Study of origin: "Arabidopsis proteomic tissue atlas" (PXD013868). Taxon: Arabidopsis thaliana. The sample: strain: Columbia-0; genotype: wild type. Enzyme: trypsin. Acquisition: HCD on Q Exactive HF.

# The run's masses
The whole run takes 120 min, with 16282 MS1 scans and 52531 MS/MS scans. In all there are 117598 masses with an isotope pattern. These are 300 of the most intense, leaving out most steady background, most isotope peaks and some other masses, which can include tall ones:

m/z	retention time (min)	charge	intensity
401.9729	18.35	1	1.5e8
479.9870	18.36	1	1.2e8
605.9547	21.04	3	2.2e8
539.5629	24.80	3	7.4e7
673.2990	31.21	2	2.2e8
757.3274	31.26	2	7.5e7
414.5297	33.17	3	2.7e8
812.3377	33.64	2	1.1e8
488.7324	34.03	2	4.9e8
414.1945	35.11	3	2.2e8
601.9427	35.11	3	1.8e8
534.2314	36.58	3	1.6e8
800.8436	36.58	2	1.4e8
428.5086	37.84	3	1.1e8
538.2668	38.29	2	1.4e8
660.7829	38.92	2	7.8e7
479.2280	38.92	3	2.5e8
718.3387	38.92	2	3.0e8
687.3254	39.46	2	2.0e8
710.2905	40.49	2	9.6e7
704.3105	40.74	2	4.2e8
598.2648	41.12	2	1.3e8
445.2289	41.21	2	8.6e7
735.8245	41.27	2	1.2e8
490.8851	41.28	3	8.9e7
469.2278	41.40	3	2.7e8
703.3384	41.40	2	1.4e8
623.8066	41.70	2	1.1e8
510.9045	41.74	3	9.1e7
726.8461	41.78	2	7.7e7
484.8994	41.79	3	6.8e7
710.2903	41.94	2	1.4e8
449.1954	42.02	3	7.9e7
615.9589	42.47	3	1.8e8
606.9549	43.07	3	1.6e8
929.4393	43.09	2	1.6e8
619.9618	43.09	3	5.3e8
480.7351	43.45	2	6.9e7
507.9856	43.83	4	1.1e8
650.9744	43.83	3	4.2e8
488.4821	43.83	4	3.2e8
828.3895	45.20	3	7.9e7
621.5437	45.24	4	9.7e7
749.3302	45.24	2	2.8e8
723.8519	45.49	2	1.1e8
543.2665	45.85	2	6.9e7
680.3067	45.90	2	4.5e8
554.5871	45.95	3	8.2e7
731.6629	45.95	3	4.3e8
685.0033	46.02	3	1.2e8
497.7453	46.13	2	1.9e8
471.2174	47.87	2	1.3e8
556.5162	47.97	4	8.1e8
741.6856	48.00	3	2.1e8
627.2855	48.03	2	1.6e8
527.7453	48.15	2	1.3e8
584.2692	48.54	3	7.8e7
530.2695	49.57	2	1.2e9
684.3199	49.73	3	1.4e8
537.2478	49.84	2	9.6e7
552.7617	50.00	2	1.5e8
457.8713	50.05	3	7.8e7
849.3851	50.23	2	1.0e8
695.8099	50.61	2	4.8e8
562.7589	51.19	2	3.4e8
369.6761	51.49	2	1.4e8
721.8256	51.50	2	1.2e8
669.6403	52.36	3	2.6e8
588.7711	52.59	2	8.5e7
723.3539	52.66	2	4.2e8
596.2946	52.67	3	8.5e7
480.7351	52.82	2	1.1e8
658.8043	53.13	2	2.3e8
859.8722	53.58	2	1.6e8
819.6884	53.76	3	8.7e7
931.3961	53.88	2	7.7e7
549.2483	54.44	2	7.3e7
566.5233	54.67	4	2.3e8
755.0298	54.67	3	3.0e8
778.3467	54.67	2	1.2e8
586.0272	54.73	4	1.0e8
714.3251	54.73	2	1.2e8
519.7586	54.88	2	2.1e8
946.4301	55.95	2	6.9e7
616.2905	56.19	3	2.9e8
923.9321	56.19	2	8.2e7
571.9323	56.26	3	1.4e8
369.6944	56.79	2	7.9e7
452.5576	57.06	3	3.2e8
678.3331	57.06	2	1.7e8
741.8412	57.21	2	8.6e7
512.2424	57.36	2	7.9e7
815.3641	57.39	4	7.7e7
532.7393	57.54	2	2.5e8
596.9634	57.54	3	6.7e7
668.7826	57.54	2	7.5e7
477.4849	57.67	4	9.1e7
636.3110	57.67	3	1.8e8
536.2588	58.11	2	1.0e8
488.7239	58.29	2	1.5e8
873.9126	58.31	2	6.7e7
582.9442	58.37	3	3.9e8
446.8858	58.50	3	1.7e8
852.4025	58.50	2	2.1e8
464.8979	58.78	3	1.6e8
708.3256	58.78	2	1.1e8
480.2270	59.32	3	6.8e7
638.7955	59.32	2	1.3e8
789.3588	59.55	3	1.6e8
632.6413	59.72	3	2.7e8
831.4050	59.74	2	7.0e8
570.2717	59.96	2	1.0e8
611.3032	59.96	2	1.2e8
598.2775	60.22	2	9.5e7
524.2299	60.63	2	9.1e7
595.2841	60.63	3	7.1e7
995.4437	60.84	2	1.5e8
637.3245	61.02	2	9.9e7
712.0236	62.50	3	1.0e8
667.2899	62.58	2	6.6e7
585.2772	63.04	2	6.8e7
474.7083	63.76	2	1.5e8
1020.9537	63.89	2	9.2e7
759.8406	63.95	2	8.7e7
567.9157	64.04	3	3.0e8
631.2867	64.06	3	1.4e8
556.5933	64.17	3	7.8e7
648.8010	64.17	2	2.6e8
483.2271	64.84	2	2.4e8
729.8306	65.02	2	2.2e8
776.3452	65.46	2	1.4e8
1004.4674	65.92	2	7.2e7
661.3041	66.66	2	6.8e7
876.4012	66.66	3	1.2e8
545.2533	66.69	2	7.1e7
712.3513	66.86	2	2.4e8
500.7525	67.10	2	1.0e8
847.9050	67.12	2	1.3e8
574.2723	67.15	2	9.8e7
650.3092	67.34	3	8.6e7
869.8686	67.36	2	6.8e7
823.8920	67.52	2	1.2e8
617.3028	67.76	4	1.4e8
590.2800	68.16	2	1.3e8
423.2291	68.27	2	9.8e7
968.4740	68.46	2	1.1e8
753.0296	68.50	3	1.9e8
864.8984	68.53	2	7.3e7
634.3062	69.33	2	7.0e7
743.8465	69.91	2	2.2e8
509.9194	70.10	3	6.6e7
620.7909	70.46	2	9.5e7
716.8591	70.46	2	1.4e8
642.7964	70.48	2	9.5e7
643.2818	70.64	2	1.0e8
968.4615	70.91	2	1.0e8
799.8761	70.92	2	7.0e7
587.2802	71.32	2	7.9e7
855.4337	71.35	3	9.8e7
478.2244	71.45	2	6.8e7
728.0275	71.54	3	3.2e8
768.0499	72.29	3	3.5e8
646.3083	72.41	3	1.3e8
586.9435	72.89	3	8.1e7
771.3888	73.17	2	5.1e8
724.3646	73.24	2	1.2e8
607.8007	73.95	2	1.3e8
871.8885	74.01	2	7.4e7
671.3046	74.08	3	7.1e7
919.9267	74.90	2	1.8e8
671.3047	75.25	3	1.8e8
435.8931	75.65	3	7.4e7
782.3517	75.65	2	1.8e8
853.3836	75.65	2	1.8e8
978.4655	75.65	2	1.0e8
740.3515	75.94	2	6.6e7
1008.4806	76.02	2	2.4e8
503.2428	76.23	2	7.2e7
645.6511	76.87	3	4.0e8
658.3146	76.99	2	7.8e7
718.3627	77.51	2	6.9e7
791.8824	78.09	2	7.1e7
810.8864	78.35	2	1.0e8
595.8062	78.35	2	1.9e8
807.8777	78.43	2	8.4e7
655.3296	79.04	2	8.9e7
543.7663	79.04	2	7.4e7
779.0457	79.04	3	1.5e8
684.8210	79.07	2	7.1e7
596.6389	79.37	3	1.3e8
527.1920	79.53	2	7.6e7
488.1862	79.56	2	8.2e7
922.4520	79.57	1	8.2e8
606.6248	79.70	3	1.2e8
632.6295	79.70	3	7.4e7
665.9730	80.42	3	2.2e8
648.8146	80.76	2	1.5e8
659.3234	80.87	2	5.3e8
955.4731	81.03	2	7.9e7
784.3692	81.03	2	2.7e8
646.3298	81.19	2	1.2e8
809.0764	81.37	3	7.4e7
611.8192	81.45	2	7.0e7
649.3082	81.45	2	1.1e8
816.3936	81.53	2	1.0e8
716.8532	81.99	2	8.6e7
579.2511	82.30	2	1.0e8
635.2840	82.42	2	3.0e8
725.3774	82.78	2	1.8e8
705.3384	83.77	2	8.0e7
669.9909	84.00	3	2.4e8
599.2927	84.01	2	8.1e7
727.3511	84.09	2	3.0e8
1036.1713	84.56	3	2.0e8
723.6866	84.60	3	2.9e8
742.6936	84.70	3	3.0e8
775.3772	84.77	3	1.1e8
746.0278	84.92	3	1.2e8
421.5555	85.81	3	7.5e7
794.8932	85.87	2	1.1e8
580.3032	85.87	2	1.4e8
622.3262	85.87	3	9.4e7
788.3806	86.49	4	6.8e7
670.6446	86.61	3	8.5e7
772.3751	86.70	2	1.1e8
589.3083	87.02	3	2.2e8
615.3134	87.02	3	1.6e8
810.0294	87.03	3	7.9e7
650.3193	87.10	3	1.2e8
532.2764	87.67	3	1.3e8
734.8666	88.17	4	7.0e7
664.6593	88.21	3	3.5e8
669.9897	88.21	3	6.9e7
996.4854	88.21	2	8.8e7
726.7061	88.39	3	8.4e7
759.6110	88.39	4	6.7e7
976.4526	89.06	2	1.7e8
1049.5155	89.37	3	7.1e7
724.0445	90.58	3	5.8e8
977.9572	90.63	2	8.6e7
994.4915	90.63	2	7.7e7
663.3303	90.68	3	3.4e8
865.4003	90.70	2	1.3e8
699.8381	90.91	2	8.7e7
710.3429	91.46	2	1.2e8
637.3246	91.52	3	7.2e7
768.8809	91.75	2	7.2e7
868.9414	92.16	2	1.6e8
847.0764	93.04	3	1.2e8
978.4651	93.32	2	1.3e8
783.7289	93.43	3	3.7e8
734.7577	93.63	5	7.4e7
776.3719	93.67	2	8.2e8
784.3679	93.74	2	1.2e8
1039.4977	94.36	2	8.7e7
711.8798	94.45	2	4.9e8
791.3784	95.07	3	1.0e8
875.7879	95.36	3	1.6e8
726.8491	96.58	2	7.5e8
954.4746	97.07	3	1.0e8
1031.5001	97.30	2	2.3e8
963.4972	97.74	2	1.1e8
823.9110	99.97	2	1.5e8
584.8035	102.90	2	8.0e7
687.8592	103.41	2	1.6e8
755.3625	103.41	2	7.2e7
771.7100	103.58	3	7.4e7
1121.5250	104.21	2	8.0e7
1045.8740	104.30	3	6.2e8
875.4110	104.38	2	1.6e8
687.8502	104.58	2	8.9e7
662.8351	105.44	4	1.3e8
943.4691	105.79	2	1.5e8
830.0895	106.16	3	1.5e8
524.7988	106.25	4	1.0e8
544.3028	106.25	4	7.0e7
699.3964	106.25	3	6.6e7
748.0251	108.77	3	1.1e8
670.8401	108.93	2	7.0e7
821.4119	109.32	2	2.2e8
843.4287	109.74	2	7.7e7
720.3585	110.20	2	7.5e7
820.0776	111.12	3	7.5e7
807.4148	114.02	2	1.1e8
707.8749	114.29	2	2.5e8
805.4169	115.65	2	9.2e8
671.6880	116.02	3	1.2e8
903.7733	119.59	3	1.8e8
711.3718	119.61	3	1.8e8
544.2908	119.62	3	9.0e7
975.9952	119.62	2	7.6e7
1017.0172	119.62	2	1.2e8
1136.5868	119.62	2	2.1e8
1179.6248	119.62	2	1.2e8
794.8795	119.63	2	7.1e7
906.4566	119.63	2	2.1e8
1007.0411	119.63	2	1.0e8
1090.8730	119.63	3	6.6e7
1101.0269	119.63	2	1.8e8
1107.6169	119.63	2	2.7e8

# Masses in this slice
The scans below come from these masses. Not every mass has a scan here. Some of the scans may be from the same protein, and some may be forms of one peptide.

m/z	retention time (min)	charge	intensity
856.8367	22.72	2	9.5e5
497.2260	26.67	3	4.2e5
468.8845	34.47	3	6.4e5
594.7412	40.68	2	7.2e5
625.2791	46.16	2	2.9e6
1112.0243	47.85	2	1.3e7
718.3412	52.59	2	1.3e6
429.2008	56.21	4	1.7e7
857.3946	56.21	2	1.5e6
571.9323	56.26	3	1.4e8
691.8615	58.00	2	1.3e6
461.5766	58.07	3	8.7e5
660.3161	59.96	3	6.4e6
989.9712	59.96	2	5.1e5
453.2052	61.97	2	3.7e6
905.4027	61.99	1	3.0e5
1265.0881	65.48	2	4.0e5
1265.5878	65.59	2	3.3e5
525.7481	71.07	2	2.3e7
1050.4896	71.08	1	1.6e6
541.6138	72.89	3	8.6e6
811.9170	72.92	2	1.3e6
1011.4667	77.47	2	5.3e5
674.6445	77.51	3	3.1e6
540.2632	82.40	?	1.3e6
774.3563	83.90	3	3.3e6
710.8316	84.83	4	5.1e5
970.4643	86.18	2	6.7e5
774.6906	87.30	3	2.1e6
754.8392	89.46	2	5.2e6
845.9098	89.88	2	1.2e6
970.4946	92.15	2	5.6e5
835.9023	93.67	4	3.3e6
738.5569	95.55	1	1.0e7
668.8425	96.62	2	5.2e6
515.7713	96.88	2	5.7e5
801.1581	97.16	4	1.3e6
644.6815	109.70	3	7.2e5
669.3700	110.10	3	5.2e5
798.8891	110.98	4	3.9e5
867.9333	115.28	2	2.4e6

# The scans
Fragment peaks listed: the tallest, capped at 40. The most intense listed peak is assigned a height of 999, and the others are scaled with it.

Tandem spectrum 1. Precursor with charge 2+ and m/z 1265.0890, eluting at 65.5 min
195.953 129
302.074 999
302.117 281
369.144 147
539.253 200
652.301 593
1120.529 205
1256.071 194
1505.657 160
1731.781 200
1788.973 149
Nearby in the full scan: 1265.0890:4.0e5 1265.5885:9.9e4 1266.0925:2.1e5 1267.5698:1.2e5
Best match: QEQLGLEPEQQEPELEPSSSM(+15.99)K (0.60); alternatively none of these (0.40)
Peak identities: 652.301 [y6] | 1120.529 [y10] | 1731.781 [y15] | 539.253 [b5-NH3] | 1256.071 [prec-H2O(2+)] | 1505.657 [y13] | 369.144 [b3-NH3]

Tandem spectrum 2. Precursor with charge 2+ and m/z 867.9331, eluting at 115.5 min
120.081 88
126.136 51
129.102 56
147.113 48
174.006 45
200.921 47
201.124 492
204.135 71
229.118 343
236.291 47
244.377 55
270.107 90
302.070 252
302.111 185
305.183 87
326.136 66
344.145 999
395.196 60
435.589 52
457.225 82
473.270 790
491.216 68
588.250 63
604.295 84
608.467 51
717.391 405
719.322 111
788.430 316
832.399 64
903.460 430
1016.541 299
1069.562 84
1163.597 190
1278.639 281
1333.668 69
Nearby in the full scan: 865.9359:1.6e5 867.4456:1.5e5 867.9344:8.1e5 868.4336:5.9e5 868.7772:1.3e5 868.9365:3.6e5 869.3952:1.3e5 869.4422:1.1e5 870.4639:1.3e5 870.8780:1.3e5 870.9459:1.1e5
Best match: DLDLDFLDAPFPATGK (0.99)
Peak identities: 344.145 [b3] | 473.270 [y5] | 201.124 [a2] | 903.460 [y9] | 717.391 [y7] | 229.118 [b2] | 788.430 [y8] | 1016.541 [y10] | 1278.639 [y12] | 1163.597 [y11] | 719.322 [b6] | 120.081 [imm F] | 305.183 [y3] | 457.225 [b4] | 204.135 [y2] | 491.216 [internal DLDF] | 326.136 [b3-H2O] | 832.399 [b7] | 129.102 [y1-H2O] | 147.113 [y1]

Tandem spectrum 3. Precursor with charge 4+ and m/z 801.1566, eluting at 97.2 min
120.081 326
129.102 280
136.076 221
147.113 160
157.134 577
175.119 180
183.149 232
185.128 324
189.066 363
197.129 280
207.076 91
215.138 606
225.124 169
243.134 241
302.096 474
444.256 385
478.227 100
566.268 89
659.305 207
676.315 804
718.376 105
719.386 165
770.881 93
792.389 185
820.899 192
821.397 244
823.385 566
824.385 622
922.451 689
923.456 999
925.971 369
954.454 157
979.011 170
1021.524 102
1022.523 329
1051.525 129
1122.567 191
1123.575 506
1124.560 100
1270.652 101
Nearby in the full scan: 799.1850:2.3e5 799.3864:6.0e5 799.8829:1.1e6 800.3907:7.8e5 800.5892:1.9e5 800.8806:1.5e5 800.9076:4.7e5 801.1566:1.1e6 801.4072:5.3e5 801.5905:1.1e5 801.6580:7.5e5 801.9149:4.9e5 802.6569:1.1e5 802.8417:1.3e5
Best match: ALADKYPEENLLLVTHGEGVGTTFSTFYK as its M+1 isotope (0.55); alternatively ALADKYPEEN(+0.98)LLLVTHGEGVGTTFSTFYK (0.25); alternatively none of these (0.20)
A deamidated peptide is hard to tell from a heavier isotope of the unmodified one.
Peak identities for the first candidate: 922.451 [y17(2+)] | 157.134 [a2] | 120.081 [imm F] | 185.128 [b2] | 129.102 [y1-H2O] | 136.076 [imm Y] | 792.389 [y6] | 979.011 [y18(2+)] | 147.113 [y1] | 1051.525 [y9] | 478.227 [internal ADKY] | 566.268 [b10(2+)]

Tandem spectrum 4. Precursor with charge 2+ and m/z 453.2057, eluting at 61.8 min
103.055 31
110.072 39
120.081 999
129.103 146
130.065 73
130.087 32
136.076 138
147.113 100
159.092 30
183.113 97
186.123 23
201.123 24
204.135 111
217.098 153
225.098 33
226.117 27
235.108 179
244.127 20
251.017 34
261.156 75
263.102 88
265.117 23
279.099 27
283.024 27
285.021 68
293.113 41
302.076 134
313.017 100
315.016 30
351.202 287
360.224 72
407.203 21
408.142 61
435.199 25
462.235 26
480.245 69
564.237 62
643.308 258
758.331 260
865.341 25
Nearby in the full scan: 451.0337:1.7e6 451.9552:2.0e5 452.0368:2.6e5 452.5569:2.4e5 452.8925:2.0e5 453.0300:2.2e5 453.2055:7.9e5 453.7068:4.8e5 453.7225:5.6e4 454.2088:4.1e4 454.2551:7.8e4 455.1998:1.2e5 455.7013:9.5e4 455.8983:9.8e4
Best match: FDYEFGK (0.99)
Peak identities: 120.081 [imm F] | 351.202 [y3] | 758.331 [y6] | 643.308 [y5] | 235.108 [a2] | 129.103 [y1-H2O] | 136.076 [imm Y] | 204.135 [y2] | 147.113 [y1] | 263.102 [b2] | 480.245 [y4] | 408.142 [internal DYE] | 293.113 [internal YE] | 130.087 [y1-NH3] | 279.099 [internal DY] | 462.235 [y4-H2O] | 265.117 [internal YE-CO] | 186.123 [y2-H2O]

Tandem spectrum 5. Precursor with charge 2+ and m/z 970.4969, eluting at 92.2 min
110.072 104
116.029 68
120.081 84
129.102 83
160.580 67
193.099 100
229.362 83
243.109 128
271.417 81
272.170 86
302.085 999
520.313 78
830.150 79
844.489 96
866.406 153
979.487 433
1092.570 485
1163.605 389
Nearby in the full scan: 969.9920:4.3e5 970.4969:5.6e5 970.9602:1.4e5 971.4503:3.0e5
Best match: HGSIIDDQILANQTDSVL as its M+1 isotope (0.60); alternatively none of these (0.40)
Peak identities: 1092.570 [b10] | 979.487 [b9] | 1163.605 [b11] | 866.406 [b8] | 243.109 [internal NQ] | 110.072 [imm H]

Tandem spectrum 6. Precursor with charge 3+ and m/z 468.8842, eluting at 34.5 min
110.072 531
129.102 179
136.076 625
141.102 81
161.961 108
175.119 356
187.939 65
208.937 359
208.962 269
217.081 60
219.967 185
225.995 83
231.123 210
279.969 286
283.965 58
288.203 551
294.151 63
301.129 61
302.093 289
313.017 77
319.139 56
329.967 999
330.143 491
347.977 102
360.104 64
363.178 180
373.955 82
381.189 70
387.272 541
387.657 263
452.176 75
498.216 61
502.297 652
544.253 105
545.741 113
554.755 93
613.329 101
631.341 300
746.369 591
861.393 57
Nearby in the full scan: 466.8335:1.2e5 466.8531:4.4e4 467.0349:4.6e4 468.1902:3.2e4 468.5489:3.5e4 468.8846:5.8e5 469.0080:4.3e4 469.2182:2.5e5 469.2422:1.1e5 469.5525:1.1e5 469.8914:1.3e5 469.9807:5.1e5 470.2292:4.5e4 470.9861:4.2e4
Best match: DKHYN(+0.98)DEDVIR (0.99)
Peak identities: 502.297 [y4] | 136.076 [imm Y] | 746.369 [y6] | 288.203 [y2] | 387.272 [y3] | 110.072 [imm H] | 330.143 [b5(2+)] | 175.119 [y1] | 631.341 [y5] | 387.657 [b6(2+)] | 363.178 [b3-H2O] | 544.253 [b4] | 613.329 [y5-H2O] | 452.176 [b7(2+)] | 381.189 [b3] | 360.104 [internal N(+0.98)DE] | 301.129 [internal HY] | 861.393 [y7]

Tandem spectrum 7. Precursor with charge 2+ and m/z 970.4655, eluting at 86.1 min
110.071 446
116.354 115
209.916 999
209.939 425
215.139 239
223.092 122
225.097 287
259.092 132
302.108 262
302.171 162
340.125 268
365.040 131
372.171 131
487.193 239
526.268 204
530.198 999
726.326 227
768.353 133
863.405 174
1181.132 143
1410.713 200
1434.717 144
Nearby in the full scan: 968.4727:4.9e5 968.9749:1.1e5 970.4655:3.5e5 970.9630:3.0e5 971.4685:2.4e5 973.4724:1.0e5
Best match: no reliable match

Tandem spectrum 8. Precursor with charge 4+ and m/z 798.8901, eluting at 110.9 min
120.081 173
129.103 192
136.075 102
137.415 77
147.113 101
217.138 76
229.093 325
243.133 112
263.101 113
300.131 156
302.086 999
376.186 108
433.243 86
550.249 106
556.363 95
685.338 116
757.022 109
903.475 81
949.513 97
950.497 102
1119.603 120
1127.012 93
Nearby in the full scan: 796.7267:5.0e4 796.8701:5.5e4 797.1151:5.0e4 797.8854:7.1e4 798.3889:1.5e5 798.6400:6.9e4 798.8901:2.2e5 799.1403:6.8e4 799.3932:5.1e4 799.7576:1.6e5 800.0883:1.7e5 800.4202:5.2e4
Best match: unidentified

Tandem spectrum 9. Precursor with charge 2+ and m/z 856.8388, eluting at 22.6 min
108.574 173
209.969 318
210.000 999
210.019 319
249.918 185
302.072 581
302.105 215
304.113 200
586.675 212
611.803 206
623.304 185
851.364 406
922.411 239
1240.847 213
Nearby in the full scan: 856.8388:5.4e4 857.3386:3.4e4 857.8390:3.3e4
Best match: TSDADGDEAGEC(+57.02)TSAAR (0.60); alternatively none of these (0.40)
Peak identities: 851.364 [y8] | 922.411 [y9] | 304.113 [b3]

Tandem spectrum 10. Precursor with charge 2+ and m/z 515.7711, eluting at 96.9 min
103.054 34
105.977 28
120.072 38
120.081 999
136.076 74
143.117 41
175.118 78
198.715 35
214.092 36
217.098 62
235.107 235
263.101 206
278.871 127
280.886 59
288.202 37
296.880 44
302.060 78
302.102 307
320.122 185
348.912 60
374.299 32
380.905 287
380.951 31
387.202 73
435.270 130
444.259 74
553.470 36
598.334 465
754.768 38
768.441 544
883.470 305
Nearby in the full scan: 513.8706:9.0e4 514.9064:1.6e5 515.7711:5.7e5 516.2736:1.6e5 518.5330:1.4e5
Best match: FN(+0.98)GLYFLR (0.99)
Peak identities: 120.081 [imm F] | 768.441 [y6] | 598.334 [y4] | 883.470 [y7] | 235.107 [a2] | 263.101 [b2] | 320.122 [b3] | 435.270 [y3] | 175.118 [y1] | 136.076 [imm Y] | 288.202 [y2]

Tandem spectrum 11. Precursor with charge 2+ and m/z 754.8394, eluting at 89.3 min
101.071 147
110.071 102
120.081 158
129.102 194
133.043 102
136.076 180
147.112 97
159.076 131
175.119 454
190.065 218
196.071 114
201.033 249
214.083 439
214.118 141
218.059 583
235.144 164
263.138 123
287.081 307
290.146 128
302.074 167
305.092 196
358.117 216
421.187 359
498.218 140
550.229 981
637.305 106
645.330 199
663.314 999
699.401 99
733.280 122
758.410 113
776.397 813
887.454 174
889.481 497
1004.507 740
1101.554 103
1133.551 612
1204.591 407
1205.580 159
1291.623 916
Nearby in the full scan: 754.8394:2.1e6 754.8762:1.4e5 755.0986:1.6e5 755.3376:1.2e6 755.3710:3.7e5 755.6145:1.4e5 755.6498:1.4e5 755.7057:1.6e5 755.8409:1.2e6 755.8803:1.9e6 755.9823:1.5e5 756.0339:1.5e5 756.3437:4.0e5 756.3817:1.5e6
Best match: GC(+57.02)SAEDLLLEMDR (0.50); alternatively GC(+57.02)SAEDLLIEMDR (0.50)
Leucine and isoleucine cannot be told apart here.
Peak identities for the first candidate: 663.314 [y5] | 550.229 [y4] | 1291.623 [y11] | 776.397 [y6] | 1004.507 [y8] | 1133.551 [y9] | 218.059 [b2] | 889.481 [y7] | 175.119 [y1] | 1204.591 [y10] | 421.187 [y3] | 287.081 [b3-H2O] | 190.065 [a2] | 358.117 [b4-H2O] | 305.092 [b3] | 159.076 [internal SA] | 290.146 [y2] | 733.280 [b7] | 637.305 [y11-H2O(2+)] | 133.043 [imm C(cam)]

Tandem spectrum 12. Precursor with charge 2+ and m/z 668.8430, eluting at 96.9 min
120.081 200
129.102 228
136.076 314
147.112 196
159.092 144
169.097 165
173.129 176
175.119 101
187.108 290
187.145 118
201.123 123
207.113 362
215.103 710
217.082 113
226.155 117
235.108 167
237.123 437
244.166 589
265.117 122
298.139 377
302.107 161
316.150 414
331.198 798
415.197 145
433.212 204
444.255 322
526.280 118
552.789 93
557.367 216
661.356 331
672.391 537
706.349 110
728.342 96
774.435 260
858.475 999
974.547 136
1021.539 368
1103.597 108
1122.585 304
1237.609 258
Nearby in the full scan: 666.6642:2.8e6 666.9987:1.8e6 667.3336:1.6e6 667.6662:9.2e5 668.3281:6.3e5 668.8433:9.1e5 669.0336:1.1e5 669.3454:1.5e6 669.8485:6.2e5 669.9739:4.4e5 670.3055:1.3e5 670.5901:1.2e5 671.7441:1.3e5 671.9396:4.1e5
Best match: VDTYWDLLSPK (0.99)
Peak identities: 858.475 [y7] | 331.198 [y3] | 215.103 [b2] | 244.166 [y2] | 672.391 [y6] | 237.123 [internal TY-CO] | 316.150 [b3] | 298.139 [b3-H2O] | 1021.539 [y8] | 136.076 [imm Y] | 1122.585 [y9] | 187.108 [a2] | 1237.609 [y10] | 129.102 [y1-H2O] | 557.367 [y5] | 147.112 [y1] | 173.129 [internal LS-CO] | 415.197 [internal WDL] | 159.092 [imm W] | 201.123 [internal LS] | 265.117 [internal TY] | 226.155 [y2-H2O] | 217.082 [internal DT] | 552.789 [y9-H2O(2+)]

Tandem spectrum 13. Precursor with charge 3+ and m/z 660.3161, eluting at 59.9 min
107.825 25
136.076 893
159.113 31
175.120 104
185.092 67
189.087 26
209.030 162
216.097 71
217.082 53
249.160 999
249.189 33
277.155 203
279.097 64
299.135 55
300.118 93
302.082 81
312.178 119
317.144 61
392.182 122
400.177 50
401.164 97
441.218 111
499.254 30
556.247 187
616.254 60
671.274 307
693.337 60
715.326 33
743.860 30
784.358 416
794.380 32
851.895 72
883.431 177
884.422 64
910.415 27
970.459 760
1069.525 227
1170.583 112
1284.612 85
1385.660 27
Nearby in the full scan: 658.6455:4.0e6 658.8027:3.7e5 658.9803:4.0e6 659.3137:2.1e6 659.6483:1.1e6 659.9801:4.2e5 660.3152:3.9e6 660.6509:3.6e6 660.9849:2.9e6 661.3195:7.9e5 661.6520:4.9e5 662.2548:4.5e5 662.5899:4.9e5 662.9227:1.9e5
Best match: LYDTTTNTVSVIDDEHR (0.99)
Peak identities: 249.160 [a2] | 136.076 [imm Y] | 970.459 [y8] | 784.358 [y6] | 671.274 [y5] | 1069.525 [y9] | 277.155 [b2] | 556.247 [y4] | 883.431 [y7] | 392.182 [b3] | 312.178 [y2] | 1170.583 [y10] | 441.218 [y3] | 175.120 [y1] | 1284.612 [y11] | 851.895 [y15(2+)] | 216.097 [internal TN] | 279.097 [internal YD] | 317.144 [internal TTN] | 693.337 [y12(2+)] | 299.135 [internal TTN-H2O] | 217.082 [internal DT] | 794.380 [y14(2+)] | 743.860 [y13(2+)] | 910.415 [b8] | 1385.660 [y12] | 189.087 [internal DT-CO]

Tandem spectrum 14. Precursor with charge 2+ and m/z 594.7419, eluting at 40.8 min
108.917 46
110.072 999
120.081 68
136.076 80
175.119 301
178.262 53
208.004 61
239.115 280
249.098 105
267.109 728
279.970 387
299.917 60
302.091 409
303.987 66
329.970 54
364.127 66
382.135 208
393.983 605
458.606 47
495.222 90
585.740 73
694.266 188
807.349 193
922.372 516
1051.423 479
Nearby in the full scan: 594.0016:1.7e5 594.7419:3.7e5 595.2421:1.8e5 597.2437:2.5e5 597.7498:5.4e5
Best match: HEDM(+15.99)C(+57.02)VEPR (0.98)
Peak identities: 110.072 [imm H] | 267.109 [b2] | 922.372 [y7] | 1051.423 [y8] | 175.119 [y1] | 239.115 [a2] | 382.135 [b3] | 807.349 [y6] | 249.098 [b2-H2O] | 585.740 [prec-H2O(2+)] | 364.127 [b3-H2O]

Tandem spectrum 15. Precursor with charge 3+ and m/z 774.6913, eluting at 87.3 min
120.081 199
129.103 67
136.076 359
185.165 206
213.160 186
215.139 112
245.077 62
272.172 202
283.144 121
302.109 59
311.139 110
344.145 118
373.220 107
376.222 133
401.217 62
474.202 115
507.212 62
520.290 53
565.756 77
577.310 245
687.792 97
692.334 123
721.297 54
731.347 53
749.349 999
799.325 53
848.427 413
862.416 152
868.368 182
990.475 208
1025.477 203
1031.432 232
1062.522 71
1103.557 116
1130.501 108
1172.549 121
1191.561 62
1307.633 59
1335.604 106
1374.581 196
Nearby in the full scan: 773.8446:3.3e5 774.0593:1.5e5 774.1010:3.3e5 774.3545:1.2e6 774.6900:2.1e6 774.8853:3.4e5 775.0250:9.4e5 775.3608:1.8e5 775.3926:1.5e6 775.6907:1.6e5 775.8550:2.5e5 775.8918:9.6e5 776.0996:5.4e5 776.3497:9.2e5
Best match: KDDTSSSFYVEDVVGN(+0.98)GFTPR as its M+1 isotope (0.90)
Peak identities: 749.349 [y7] | 848.427 [y8] | 136.076 [imm Y] | 577.310 [y5] | 1031.432 [b9] | 272.172 [y2] | 120.081 [imm F] | 1374.581 [b12] | 868.368 [b8] | 692.334 [y6] | 283.144 [internal FY-CO] | 344.145 [internal VED] | 311.139 [internal FY] | 1130.501 [b10] | 373.220 [y3] | 687.792 [b12(2+)] | 565.756 [b10(2+)] | 1062.522 [y10] | 1191.561 [y11] | 245.077 [internal ED] | 507.212 [b9-H2O(2+)] | 721.297 [b7] | 731.347 [y7-H2O] | 520.290 [y4]

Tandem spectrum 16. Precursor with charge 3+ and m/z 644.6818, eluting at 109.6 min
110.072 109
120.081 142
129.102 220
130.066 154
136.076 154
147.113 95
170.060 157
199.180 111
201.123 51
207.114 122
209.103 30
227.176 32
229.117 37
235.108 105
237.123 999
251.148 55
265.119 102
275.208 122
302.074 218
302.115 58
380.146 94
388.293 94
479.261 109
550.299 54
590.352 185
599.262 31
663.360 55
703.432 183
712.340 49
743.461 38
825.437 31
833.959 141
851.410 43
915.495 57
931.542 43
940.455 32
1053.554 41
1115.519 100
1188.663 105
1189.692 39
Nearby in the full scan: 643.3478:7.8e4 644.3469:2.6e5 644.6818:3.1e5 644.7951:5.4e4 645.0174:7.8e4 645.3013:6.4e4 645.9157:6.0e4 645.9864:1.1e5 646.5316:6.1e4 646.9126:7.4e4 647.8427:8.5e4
Best match: TYDLLHAWDIISDIKK as its M+1 isotope (0.99)
Peak identities: 237.123 [a2] | 129.102 [y1-H2O] | 590.352 [y5] | 703.432 [y6] | 136.076 [imm Y] | 833.959 [y14(2+)] | 275.208 [y2] | 199.180 [internal LL-CO] | 110.072 [imm H] | 479.261 [internal DLLH] | 1188.663 [y10] | 265.119 [b2] | 1115.519 [b9] | 147.113 [y1] | 380.146 [b3] | 388.293 [y3] | 302.115 [internal WD] | 915.495 [y15(2+)] | 663.360 [y11(2+)] | 251.148 [internal LH] | 201.123 [internal IS] | 931.542 [y8] | 229.117 [internal DL] | 227.176 [internal LL] | 209.103 [internal HA]

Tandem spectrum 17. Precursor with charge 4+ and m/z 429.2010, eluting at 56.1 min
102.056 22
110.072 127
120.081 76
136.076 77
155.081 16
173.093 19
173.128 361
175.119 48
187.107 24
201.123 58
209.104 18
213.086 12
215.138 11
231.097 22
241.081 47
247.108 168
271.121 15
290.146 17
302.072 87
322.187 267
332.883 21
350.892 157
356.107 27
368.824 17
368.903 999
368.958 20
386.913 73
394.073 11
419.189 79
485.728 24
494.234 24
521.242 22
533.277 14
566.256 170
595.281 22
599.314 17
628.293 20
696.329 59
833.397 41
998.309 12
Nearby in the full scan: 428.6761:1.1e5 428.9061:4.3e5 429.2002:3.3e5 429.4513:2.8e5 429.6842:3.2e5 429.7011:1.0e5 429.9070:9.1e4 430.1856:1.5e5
Best match: SLEEDVAHHTTGDFR (0.99)
Peak identities: 173.128 [a2] | 322.187 [y2] | 110.072 [imm H] | 120.081 [imm F] | 696.329 [y6] | 201.123 [b2] | 175.119 [y1] | 833.397 [y7] | 494.234 [y4] | 485.728 [y8(2+)] | 595.281 [y5] | 521.242 [y9(2+)] | 102.056 [imm E] | 628.293 [y11(2+)]

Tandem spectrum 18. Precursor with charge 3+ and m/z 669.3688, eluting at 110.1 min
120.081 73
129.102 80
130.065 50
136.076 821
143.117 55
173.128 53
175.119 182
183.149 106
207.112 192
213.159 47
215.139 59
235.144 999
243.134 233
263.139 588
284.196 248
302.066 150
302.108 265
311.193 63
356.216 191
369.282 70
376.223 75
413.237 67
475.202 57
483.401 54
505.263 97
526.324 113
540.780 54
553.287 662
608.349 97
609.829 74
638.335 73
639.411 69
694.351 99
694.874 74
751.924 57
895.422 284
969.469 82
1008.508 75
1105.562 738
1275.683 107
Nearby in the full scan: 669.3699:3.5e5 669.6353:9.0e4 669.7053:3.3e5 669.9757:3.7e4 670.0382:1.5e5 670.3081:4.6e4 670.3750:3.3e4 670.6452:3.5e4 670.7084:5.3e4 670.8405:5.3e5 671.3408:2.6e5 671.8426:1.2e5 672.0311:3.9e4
Best match: YVLELLGLPLGDDYAAKR (0.99)
Peak identities: 235.144 [a2] | 136.076 [imm Y] | 1105.562 [y10] | 553.287 [y10(2+)] | 263.139 [b2] | 895.422 [y8] | 284.196 [internal LLG] | 243.134 [internal LE] | 356.216 [internal LEL] | 175.119 [y1] | 1275.683 [y12] | 608.349 [y5] | 505.263 [b4] | 1008.508 [y9] | 376.223 [b3] | 694.874 [y13(2+)] | 609.829 [y11(2+)] | 638.335 [y12(2+)] | 413.237 [internal ELLG] | 215.139 [internal LE-CO] | 213.159 [internal VL]

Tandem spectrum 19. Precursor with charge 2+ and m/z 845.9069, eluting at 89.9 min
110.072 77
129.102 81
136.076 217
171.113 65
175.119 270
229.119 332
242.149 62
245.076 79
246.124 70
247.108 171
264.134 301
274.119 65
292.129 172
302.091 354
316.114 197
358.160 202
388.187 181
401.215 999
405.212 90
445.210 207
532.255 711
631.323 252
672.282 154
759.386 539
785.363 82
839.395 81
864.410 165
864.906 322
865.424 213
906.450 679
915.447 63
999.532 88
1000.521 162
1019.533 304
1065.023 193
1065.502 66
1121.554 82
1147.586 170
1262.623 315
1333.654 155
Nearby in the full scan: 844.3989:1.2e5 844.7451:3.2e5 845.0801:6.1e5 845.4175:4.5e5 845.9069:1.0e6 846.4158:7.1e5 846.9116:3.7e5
Best match: IDEADQLFQVMPER (0.99)
Peak identities: 401.215 [y3] | 532.255 [y4] | 906.450 [y7] | 759.386 [y6] | 229.119 [b2] | 1262.623 [y10] | 1019.533 [y8] | 175.119 [y1] | 631.323 [y5] | 445.210 [y7-NH3(2+)] | 358.160 [b3] | 316.114 [internal DEA] | 1147.586 [y9] | 1333.654 [y11] | 672.282 [b6] | 785.363 [b7] | 245.076 [internal DE] | 242.149 [internal QL]

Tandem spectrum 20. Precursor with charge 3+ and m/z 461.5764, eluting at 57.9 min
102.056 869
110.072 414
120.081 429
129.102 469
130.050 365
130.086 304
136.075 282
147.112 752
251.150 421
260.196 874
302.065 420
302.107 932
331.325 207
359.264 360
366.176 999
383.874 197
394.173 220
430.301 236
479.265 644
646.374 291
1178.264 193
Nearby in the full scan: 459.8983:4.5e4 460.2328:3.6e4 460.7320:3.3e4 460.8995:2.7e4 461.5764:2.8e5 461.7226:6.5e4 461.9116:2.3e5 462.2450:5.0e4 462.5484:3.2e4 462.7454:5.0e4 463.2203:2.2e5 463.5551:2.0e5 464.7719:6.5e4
Best match: IHDLEEDTAVLK (0.99)
Peak identities: 366.176 [b3] | 260.196 [y2] | 102.056 [imm E] | 147.112 [y1] | 479.265 [b4] | 129.102 [y1-H2O] | 251.150 [b2] | 110.072 [imm H] | 359.264 [y3] | 130.086 [y1-NH3] | 646.374 [y6] | 430.301 [y4]

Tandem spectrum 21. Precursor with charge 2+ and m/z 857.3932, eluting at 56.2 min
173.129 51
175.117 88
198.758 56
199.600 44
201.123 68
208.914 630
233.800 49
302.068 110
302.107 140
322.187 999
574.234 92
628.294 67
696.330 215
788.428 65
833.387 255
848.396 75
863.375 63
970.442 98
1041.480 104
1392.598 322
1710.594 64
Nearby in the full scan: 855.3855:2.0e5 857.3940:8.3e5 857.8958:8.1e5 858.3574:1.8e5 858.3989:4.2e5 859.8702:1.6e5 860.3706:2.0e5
Same neutral mass as scan 17, at another charge and at about the same time. Recurring here: that scan's b2, y1, y2, y6, y7 and y11(2+).
Best match: SLEEDVAHHTTGDFR (0.99)
Peak identities: 322.187 [y2] | 1392.598 [b13] | 833.387 [y7] | 696.330 [y6] | 1041.480 [y9] | 970.442 [y8] | 574.234 [b5] | 175.117 [y1] | 848.396 [prec-H2O(2+)] | 201.123 [b2] | 628.294 [y11(2+)] | 863.375 [b8-H2O] | 173.129 [a2]

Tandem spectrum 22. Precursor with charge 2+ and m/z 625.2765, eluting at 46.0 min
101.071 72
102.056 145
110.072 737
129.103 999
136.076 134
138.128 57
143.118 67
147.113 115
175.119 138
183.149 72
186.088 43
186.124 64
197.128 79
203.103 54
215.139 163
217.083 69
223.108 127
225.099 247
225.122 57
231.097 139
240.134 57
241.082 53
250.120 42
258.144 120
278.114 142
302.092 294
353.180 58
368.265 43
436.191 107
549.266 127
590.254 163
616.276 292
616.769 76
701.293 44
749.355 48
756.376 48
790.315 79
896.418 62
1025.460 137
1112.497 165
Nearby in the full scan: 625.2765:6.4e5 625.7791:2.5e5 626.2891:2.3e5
Best match: HSEFAELC(+57.02)EK (0.99)
Peak identities: 129.103 [y1-H2O] | 110.072 [imm H] | 616.276 [prec-H2O(2+)] | 225.099 [b2] | 1112.497 [y9] | 102.056 [imm E] | 1025.460 [y8] | 549.266 [y4] | 258.144 [y2-H2O] | 147.113 [y1] | 436.191 [y3] | 616.769 [prec-NH3(2+)] | 896.418 [y7] | 749.355 [y6] | 701.293 [b6]

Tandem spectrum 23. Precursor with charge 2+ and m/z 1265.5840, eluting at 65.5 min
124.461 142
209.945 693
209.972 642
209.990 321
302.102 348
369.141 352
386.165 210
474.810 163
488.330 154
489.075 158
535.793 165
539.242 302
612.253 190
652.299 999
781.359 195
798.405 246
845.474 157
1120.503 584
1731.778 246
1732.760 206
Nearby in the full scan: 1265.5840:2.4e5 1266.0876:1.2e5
Best match: QEQLGLEPEQQEPELEPSSSM(+15.99)K as its M+1 isotope (0.55); alternatively none of these (0.45)
Peak identities: 652.299 [y6] | 1120.503 [y10] | 369.141 [b3-NH3] | 539.242 [b5-NH3] | 1731.778 [y15] | 798.405 [b7] | 386.165 [b3] | 781.359 [b7-NH3]

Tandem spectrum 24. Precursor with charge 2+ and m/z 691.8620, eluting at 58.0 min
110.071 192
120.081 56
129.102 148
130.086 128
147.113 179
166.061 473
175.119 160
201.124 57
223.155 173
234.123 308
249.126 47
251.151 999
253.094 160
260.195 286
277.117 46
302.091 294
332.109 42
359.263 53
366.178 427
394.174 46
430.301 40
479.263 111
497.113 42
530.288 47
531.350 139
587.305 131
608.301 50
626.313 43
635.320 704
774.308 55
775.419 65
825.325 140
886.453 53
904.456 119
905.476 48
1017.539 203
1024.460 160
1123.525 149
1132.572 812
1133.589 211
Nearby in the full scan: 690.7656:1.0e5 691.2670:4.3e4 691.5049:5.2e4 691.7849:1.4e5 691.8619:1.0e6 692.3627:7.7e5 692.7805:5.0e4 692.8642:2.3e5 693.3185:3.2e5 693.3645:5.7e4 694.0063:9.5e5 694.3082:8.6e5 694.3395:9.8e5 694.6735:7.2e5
Same neutral mass as scan 20, at another charge and at about the same time. Recurring here: that scan's b2, b3, b4, y1, y2, y3 and y4.
Best match: IHDLEEDTAVLK (0.99)
Peak identities: 251.151 [b2] | 1132.572 [y10] | 635.320 [y11(2+)] | 366.178 [b3] | 260.195 [y2] | 1017.539 [y9] | 110.071 [imm H] | 147.113 [y1] | 223.155 [a2] | 1024.460 [b9] | 253.094 [internal HD] | 1123.525 [b10] | 129.102 [y1-H2O] | 531.350 [y5] | 130.086 [y1-NH3] | 904.456 [y8] | 479.263 [b4] | 775.419 [y7] | 359.263 [y3] | 886.453 [y8-H2O] | 608.301 [b5] | 626.313 [y11-H2O(2+)] | 430.301 [y4]

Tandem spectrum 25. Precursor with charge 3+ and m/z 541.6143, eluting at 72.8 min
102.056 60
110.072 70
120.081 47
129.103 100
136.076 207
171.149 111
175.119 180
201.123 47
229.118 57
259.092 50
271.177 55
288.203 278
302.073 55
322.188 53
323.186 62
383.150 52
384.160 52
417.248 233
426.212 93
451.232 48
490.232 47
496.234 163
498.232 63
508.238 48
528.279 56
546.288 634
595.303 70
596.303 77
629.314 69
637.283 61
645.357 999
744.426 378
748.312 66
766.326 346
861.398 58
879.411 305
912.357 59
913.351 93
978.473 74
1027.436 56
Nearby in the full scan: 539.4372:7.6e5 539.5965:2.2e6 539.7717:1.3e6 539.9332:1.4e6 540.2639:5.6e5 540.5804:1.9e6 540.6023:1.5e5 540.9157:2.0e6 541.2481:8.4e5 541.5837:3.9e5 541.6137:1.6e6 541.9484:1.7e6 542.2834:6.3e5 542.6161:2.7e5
Best match: YSKEEEIVVEELR (0.99)
Peak identities: 645.357 [y5] | 546.288 [y4] | 744.426 [y6] | 766.326 [b6] | 879.411 [b7] | 288.203 [y2] | 417.248 [y3] | 136.076 [imm Y] | 175.119 [y1] | 978.473 [b8] | 748.312 [b6-H2O] | 323.186 [y5(2+)] | 637.283 [b5] | 102.056 [imm E] | 861.398 [b7-H2O] | 229.118 [internal VE] | 528.279 [y4-H2O] | 271.177 [y2-NH3] | 259.092 [internal EE] | 508.238 [b4] | 490.232 [b4-H2O] | 201.123 [internal VE-CO]
Probably co-isolated: HMNLVLGDC(+57.02)EEFR [z=3] - 322.188 [y2] | 383.150 [b3] | 451.232 [y3] | 496.234 [b4] | 595.303 [b5] | 912.357 [y7]

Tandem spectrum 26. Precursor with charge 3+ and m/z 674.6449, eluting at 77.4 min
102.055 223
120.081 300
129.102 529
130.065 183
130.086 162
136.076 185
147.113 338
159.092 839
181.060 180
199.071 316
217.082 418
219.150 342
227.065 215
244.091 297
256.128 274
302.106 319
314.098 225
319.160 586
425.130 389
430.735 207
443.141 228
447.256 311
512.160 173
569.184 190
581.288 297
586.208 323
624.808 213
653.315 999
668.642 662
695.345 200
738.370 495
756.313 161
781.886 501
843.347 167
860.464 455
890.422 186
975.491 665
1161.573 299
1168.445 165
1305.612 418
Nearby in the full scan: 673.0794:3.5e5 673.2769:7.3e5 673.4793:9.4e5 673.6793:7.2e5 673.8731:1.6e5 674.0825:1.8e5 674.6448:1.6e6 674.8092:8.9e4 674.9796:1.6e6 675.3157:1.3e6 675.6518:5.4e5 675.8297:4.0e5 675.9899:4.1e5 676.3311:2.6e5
Best match: QDSESGIGSWDWNLKGDK (0.99)
Peak identities: 653.315 [y11(2+)] | 159.092 [imm W] | 975.491 [y8] | 668.642 [prec-H2O(3+)] | 319.160 [y3] | 129.102 [y1-H2O] | 781.886 [y14(2+)] | 738.370 [y13(2+)] | 860.464 [y7] | 217.082 [internal SE] | 1305.612 [y11] | 147.113 [y1] | 586.208 [b6-H2O] | 199.071 [internal SE-H2O] | 447.256 [y4] | 1161.573 [y9] | 581.288 [y9(2+)] | 244.091 [b2] | 443.141 [b4-NH3] | 314.098 [b3-NH3] | 102.055 [imm E] | 227.065 [b2-NH3] | 624.808 [y10(2+)] | 430.735 [y7(2+)] | 843.347 [b9-H2O] | 130.086 [y1-NH3] | 756.313 [b8-H2O]

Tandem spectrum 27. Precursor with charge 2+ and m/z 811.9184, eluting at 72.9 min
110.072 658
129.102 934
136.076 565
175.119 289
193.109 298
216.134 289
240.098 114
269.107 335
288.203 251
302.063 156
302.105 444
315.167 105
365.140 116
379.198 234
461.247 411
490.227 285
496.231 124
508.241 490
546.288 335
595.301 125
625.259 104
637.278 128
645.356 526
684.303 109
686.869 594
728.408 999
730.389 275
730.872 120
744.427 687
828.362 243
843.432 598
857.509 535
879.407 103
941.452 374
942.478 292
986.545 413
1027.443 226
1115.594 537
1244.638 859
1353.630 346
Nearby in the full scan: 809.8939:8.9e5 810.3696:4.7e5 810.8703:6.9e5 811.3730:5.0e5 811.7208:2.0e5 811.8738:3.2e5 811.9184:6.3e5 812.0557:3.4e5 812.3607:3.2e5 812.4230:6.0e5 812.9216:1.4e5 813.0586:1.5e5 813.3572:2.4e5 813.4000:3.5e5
The same neutral mass as scan 25, at another charge and at about the same time. The peaks in common include that scan's b4, b5, b7, y1, y2, y4, y5 and y6.
Best match: YSKEEEIVVEELR (0.99)
Peak identities: 1244.638 [y10] | 744.427 [y6] | 686.869 [y11(2+)] | 136.076 [imm Y] | 1115.594 [y9] | 857.509 [y7] | 645.356 [y5] | 508.241 [b4] | 986.545 [y8] | 546.288 [y4] | 216.134 [internal SK] | 175.119 [y1] | 490.227 [b4-H2O] | 730.389 [y12(2+)] | 288.203 [y2] | 379.198 [b3] | 637.278 [b5] | 879.407 [b7]

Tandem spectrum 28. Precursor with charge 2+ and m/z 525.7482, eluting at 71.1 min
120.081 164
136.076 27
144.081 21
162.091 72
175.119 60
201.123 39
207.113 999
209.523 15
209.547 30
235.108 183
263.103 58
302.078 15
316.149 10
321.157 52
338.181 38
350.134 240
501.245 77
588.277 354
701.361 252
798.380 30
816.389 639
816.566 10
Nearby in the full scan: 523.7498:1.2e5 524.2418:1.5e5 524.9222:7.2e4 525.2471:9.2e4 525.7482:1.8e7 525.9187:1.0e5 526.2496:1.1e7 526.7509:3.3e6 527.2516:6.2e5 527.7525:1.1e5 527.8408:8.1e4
Best match: SFDLSYYR (0.99)
Peak identities: 207.113 [a2] | 816.389 [y6] | 588.277 [y4] | 701.361 [y5] | 350.134 [b3] | 235.108 [b2] | 120.081 [imm F] | 501.245 [y3] | 175.119 [y1] | 263.103 [internal FD] | 321.157 [y2-NH3] | 201.123 [internal LS] | 338.181 [y2] | 798.380 [y6-H2O] | 136.076 [imm Y] | 316.149 [internal DLS]

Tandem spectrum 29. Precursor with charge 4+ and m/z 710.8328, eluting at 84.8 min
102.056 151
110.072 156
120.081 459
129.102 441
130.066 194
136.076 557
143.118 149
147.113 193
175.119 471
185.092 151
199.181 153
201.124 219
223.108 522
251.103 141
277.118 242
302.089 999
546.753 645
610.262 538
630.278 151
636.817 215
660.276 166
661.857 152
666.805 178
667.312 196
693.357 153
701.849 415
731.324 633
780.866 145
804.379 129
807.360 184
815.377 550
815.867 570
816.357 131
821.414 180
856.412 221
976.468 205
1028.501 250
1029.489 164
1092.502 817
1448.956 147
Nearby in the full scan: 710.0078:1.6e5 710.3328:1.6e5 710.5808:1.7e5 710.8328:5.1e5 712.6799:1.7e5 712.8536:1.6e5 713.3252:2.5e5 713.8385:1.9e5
Best match: QDRHEFDSFGLEVSVPSTIM(+15.99)ENER as its M+2 isotope (0.90)
Peak identities: 1092.502 [y9] | 546.753 [y9(2+)] | 731.324 [b12(2+)] | 815.867 [b14-NH3(2+)] | 815.377 [b14-H2O(2+)] | 610.262 [b10(2+)] | 175.119 [y1] | 120.081 [imm F] | 1028.501 [y9-CH4SO] | 277.118 [internal EF] | 667.312 [b11(2+) iso1] | 807.360 [y6] | 666.805 [b11(2+)] | 110.072 [imm H] | 102.056 [imm E] | 185.092 [internal PS] | 780.866 [b13(2+)]

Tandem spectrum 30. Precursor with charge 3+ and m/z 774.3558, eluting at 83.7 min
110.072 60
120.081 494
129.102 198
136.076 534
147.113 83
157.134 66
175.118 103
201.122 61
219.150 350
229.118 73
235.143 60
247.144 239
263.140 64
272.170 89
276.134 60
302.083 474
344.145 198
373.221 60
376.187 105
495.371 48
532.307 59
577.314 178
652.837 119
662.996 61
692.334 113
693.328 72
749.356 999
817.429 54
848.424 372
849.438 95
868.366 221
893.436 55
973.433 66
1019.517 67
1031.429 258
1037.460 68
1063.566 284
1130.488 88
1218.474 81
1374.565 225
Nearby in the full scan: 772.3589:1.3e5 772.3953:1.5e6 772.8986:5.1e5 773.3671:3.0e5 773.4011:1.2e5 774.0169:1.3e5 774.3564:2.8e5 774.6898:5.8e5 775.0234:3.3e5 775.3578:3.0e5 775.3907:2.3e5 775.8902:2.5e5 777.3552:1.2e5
Best match: KDDTSSSFYVEDVVGN(+0.98)GFTPR (0.99)
Peak identities: 749.356 [y7] | 136.076 [imm Y] | 120.081 [imm F] | 848.424 [y8] | 1031.429 [b9] | 1374.565 [b12] | 868.366 [b8] | 344.145 [internal VED] | 692.334 [y6] | 175.118 [y1] | 272.170 [y2] | 1130.488 [b10] | 229.118 [internal VE] | 973.433 [y18-NH3(2+)] | 263.140 [internal YV] | 201.122 [internal VE-CO] | 373.221 [y3] | 235.143 [internal YV-CO]

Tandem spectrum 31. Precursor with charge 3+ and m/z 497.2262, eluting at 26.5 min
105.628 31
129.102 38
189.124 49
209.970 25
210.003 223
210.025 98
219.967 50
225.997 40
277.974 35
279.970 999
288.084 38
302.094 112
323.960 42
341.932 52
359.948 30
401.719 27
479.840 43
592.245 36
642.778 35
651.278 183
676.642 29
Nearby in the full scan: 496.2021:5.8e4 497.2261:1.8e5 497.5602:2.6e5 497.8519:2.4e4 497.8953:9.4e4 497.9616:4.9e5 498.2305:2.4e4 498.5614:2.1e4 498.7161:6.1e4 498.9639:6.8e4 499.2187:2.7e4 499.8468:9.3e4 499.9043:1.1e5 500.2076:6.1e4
Best match: not identified

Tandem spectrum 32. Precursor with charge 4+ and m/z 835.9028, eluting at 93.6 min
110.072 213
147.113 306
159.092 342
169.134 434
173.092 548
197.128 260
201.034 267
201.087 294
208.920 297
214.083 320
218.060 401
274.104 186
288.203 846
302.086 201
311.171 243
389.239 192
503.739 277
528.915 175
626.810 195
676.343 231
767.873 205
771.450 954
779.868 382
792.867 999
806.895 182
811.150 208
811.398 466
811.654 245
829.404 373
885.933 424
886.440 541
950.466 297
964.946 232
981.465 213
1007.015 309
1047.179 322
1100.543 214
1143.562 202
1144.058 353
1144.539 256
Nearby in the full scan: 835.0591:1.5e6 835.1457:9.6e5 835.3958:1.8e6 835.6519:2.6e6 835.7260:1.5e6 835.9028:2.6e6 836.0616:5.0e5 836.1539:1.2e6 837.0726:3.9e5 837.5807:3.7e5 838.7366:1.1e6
Best match: AEPVNLQFGHFGISAWPSDGATSHAGSVDDLR as its M+2 isotope (0.55); alternatively none of these (0.45)
Peak identities: 792.867 [y16(2+)] | 288.203 [y2] | 173.092 [a2] | 159.092 [imm W] | 201.087 [b2] | 311.171 [internal PVN] | 964.946 [y19(2+)] | 110.072 [imm H] | 981.465 [y28(3+)] | 528.915 [y16(3+)]

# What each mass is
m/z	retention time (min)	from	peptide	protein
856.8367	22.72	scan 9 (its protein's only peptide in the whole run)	TSDADGDEAGEC(+57.02)TSAAR (uncertain)	Uncharacterized protein (A0A5S9XIU0), if the peptide is right (rests on one peptide)
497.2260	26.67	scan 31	unassigned	-
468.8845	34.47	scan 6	DKHYN(+0.98)DEDVIR	ANN1
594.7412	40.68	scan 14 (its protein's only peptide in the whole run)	HEDM(+15.99)C(+57.02)VEPR	NPF5.7 (rests on one peptide)
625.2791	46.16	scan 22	HSEFAELC(+57.02)EK	LACS8
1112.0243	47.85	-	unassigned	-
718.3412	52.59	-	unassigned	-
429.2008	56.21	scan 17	SLEEDVAHHTTGDFR	ANN1
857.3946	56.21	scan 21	SLEEDVAHHTTGDFR	ANN1
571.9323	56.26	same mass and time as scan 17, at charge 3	SLEEDVAHHTTGDFR	ANN1
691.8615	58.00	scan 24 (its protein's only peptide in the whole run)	IHDLEEDTAVLK	tRNA pseudouridine(55) synthase (Q9LMV4) (rests on one peptide)
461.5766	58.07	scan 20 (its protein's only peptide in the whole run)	IHDLEEDTAVLK	tRNA pseudouridine(55) synthase (Q9LMV4) (rests on one peptide)
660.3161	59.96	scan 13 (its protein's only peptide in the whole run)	LYDTTTNTVSVIDDEHR	At3g45090 (rests on one peptide)
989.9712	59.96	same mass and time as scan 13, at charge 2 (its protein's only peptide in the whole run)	LYDTTTNTVSVIDDEHR	At3g45090 (rests on one peptide)
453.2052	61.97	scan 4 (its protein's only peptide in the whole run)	FDYEFGK	PER25 (rests on one peptide)
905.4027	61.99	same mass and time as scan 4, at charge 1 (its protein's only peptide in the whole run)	FDYEFGK	PER25 (rests on one peptide)
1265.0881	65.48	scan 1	QEQLGLEPEQQEPELEPSSSM(+15.99)K (uncertain)	Non-lysosomal glucosylceramidase (B9DFQ0), if the peptide is right
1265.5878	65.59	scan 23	QEQLGLEPEQQEPELEPSSSM(+15.99)K as its M+1 isotope (uncertain)	Non-lysosomal glucosylceramidase (B9DFQ0), if the peptide is right
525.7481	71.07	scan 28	SFDLSYYR	PER30
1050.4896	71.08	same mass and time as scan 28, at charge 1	SFDLSYYR	PER30
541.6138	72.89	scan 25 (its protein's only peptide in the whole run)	YSKEEEIVVEELR	ALG12 (rests on one peptide)
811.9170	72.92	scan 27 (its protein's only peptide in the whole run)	YSKEEEIVVEELR	ALG12 (rests on one peptide)
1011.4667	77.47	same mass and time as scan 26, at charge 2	QDSESGIGSWDWNLKGDK	Non-lysosomal glucosylceramidase (B9DFQ0)
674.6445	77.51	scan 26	QDSESGIGSWDWNLKGDK	Non-lysosomal glucosylceramidase (B9DFQ0)
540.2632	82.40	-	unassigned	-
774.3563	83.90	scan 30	KDDTSSSFYVEDVVGN(+0.98)GFTPR	At3g23300
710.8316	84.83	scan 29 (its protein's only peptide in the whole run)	QDRHEFDSFGLEVSVPSTIM(+15.99)ENER as its M+2 isotope	tRNA pseudouridine(55) synthase (Q9LMV4) (rests on one peptide)
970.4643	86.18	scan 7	unassigned	-
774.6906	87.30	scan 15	KDDTSSSFYVEDVVGN(+0.98)GFTPR as its M+1 isotope	At3g23300
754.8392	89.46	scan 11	GC(+57.02)SAEDLLLEMDR (I or L uncertain)	At3g23300 (or a close relative)
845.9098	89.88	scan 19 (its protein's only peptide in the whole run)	IDEADQLFQVMPER	PCMP-E15 (rests on one peptide)
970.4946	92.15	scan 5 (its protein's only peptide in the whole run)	HGSIIDDQILANQTDSVL as its M+1 isotope (uncertain)	At3g45090, if the peptide is right (rests on one peptide)
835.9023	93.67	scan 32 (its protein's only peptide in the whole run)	AEPVNLQFGHFGISAWPSDGATSHAGSVDDLR as its M+2 isotope (uncertain)	At3g45090, if the peptide is right (rests on one peptide)
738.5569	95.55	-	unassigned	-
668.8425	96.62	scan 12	VDTYWDLLSPK	At3g23300
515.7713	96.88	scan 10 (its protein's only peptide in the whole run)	FN(+0.98)GLYFLR	TBL39 (rests on one peptide)
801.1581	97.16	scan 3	ALADKYPEENLLLVTHGEGVGTTFSTFYK as its M+1 isotope (uncertain)	Phosphoglycerate mutase family protein (A0A1I9LN21), if the peptide is right
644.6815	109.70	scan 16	TYDLLHAWDIISDIKK as its M+1 isotope	At3g23300 (or a close relative)
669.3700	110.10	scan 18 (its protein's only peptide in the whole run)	YVLELLGLPLGDDYAAKR	ARC6 (rests on one peptide)
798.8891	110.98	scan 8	unassigned	-
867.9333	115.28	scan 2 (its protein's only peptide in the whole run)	DLDLDFLDAPFPATGK	MNA5.13 (rests on one peptide)

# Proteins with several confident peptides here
- Scans 6, 17 and 21: 2 peptides of Annexin D1 (ANN1, Q9SYT0). These scans cover residues 132-146 and 181-191 of its 317 residues.
- Scans 11, 12, 15, 16 and 30: 4 peptides of Probable methyltransferase PMT1 (At3g23300, Q8H118). These scans cover residues 57-77, 439-449, 516-531 and 533-545 of its 611 residues. 2 of the peptides could also come from a close relative.
- Scans 20, 24 and 29: 2 peptides of tRNA pseudouridine(55) synthase (Q9LMV4). These scans cover residues 63-74 and 286-309 of its 682 residues.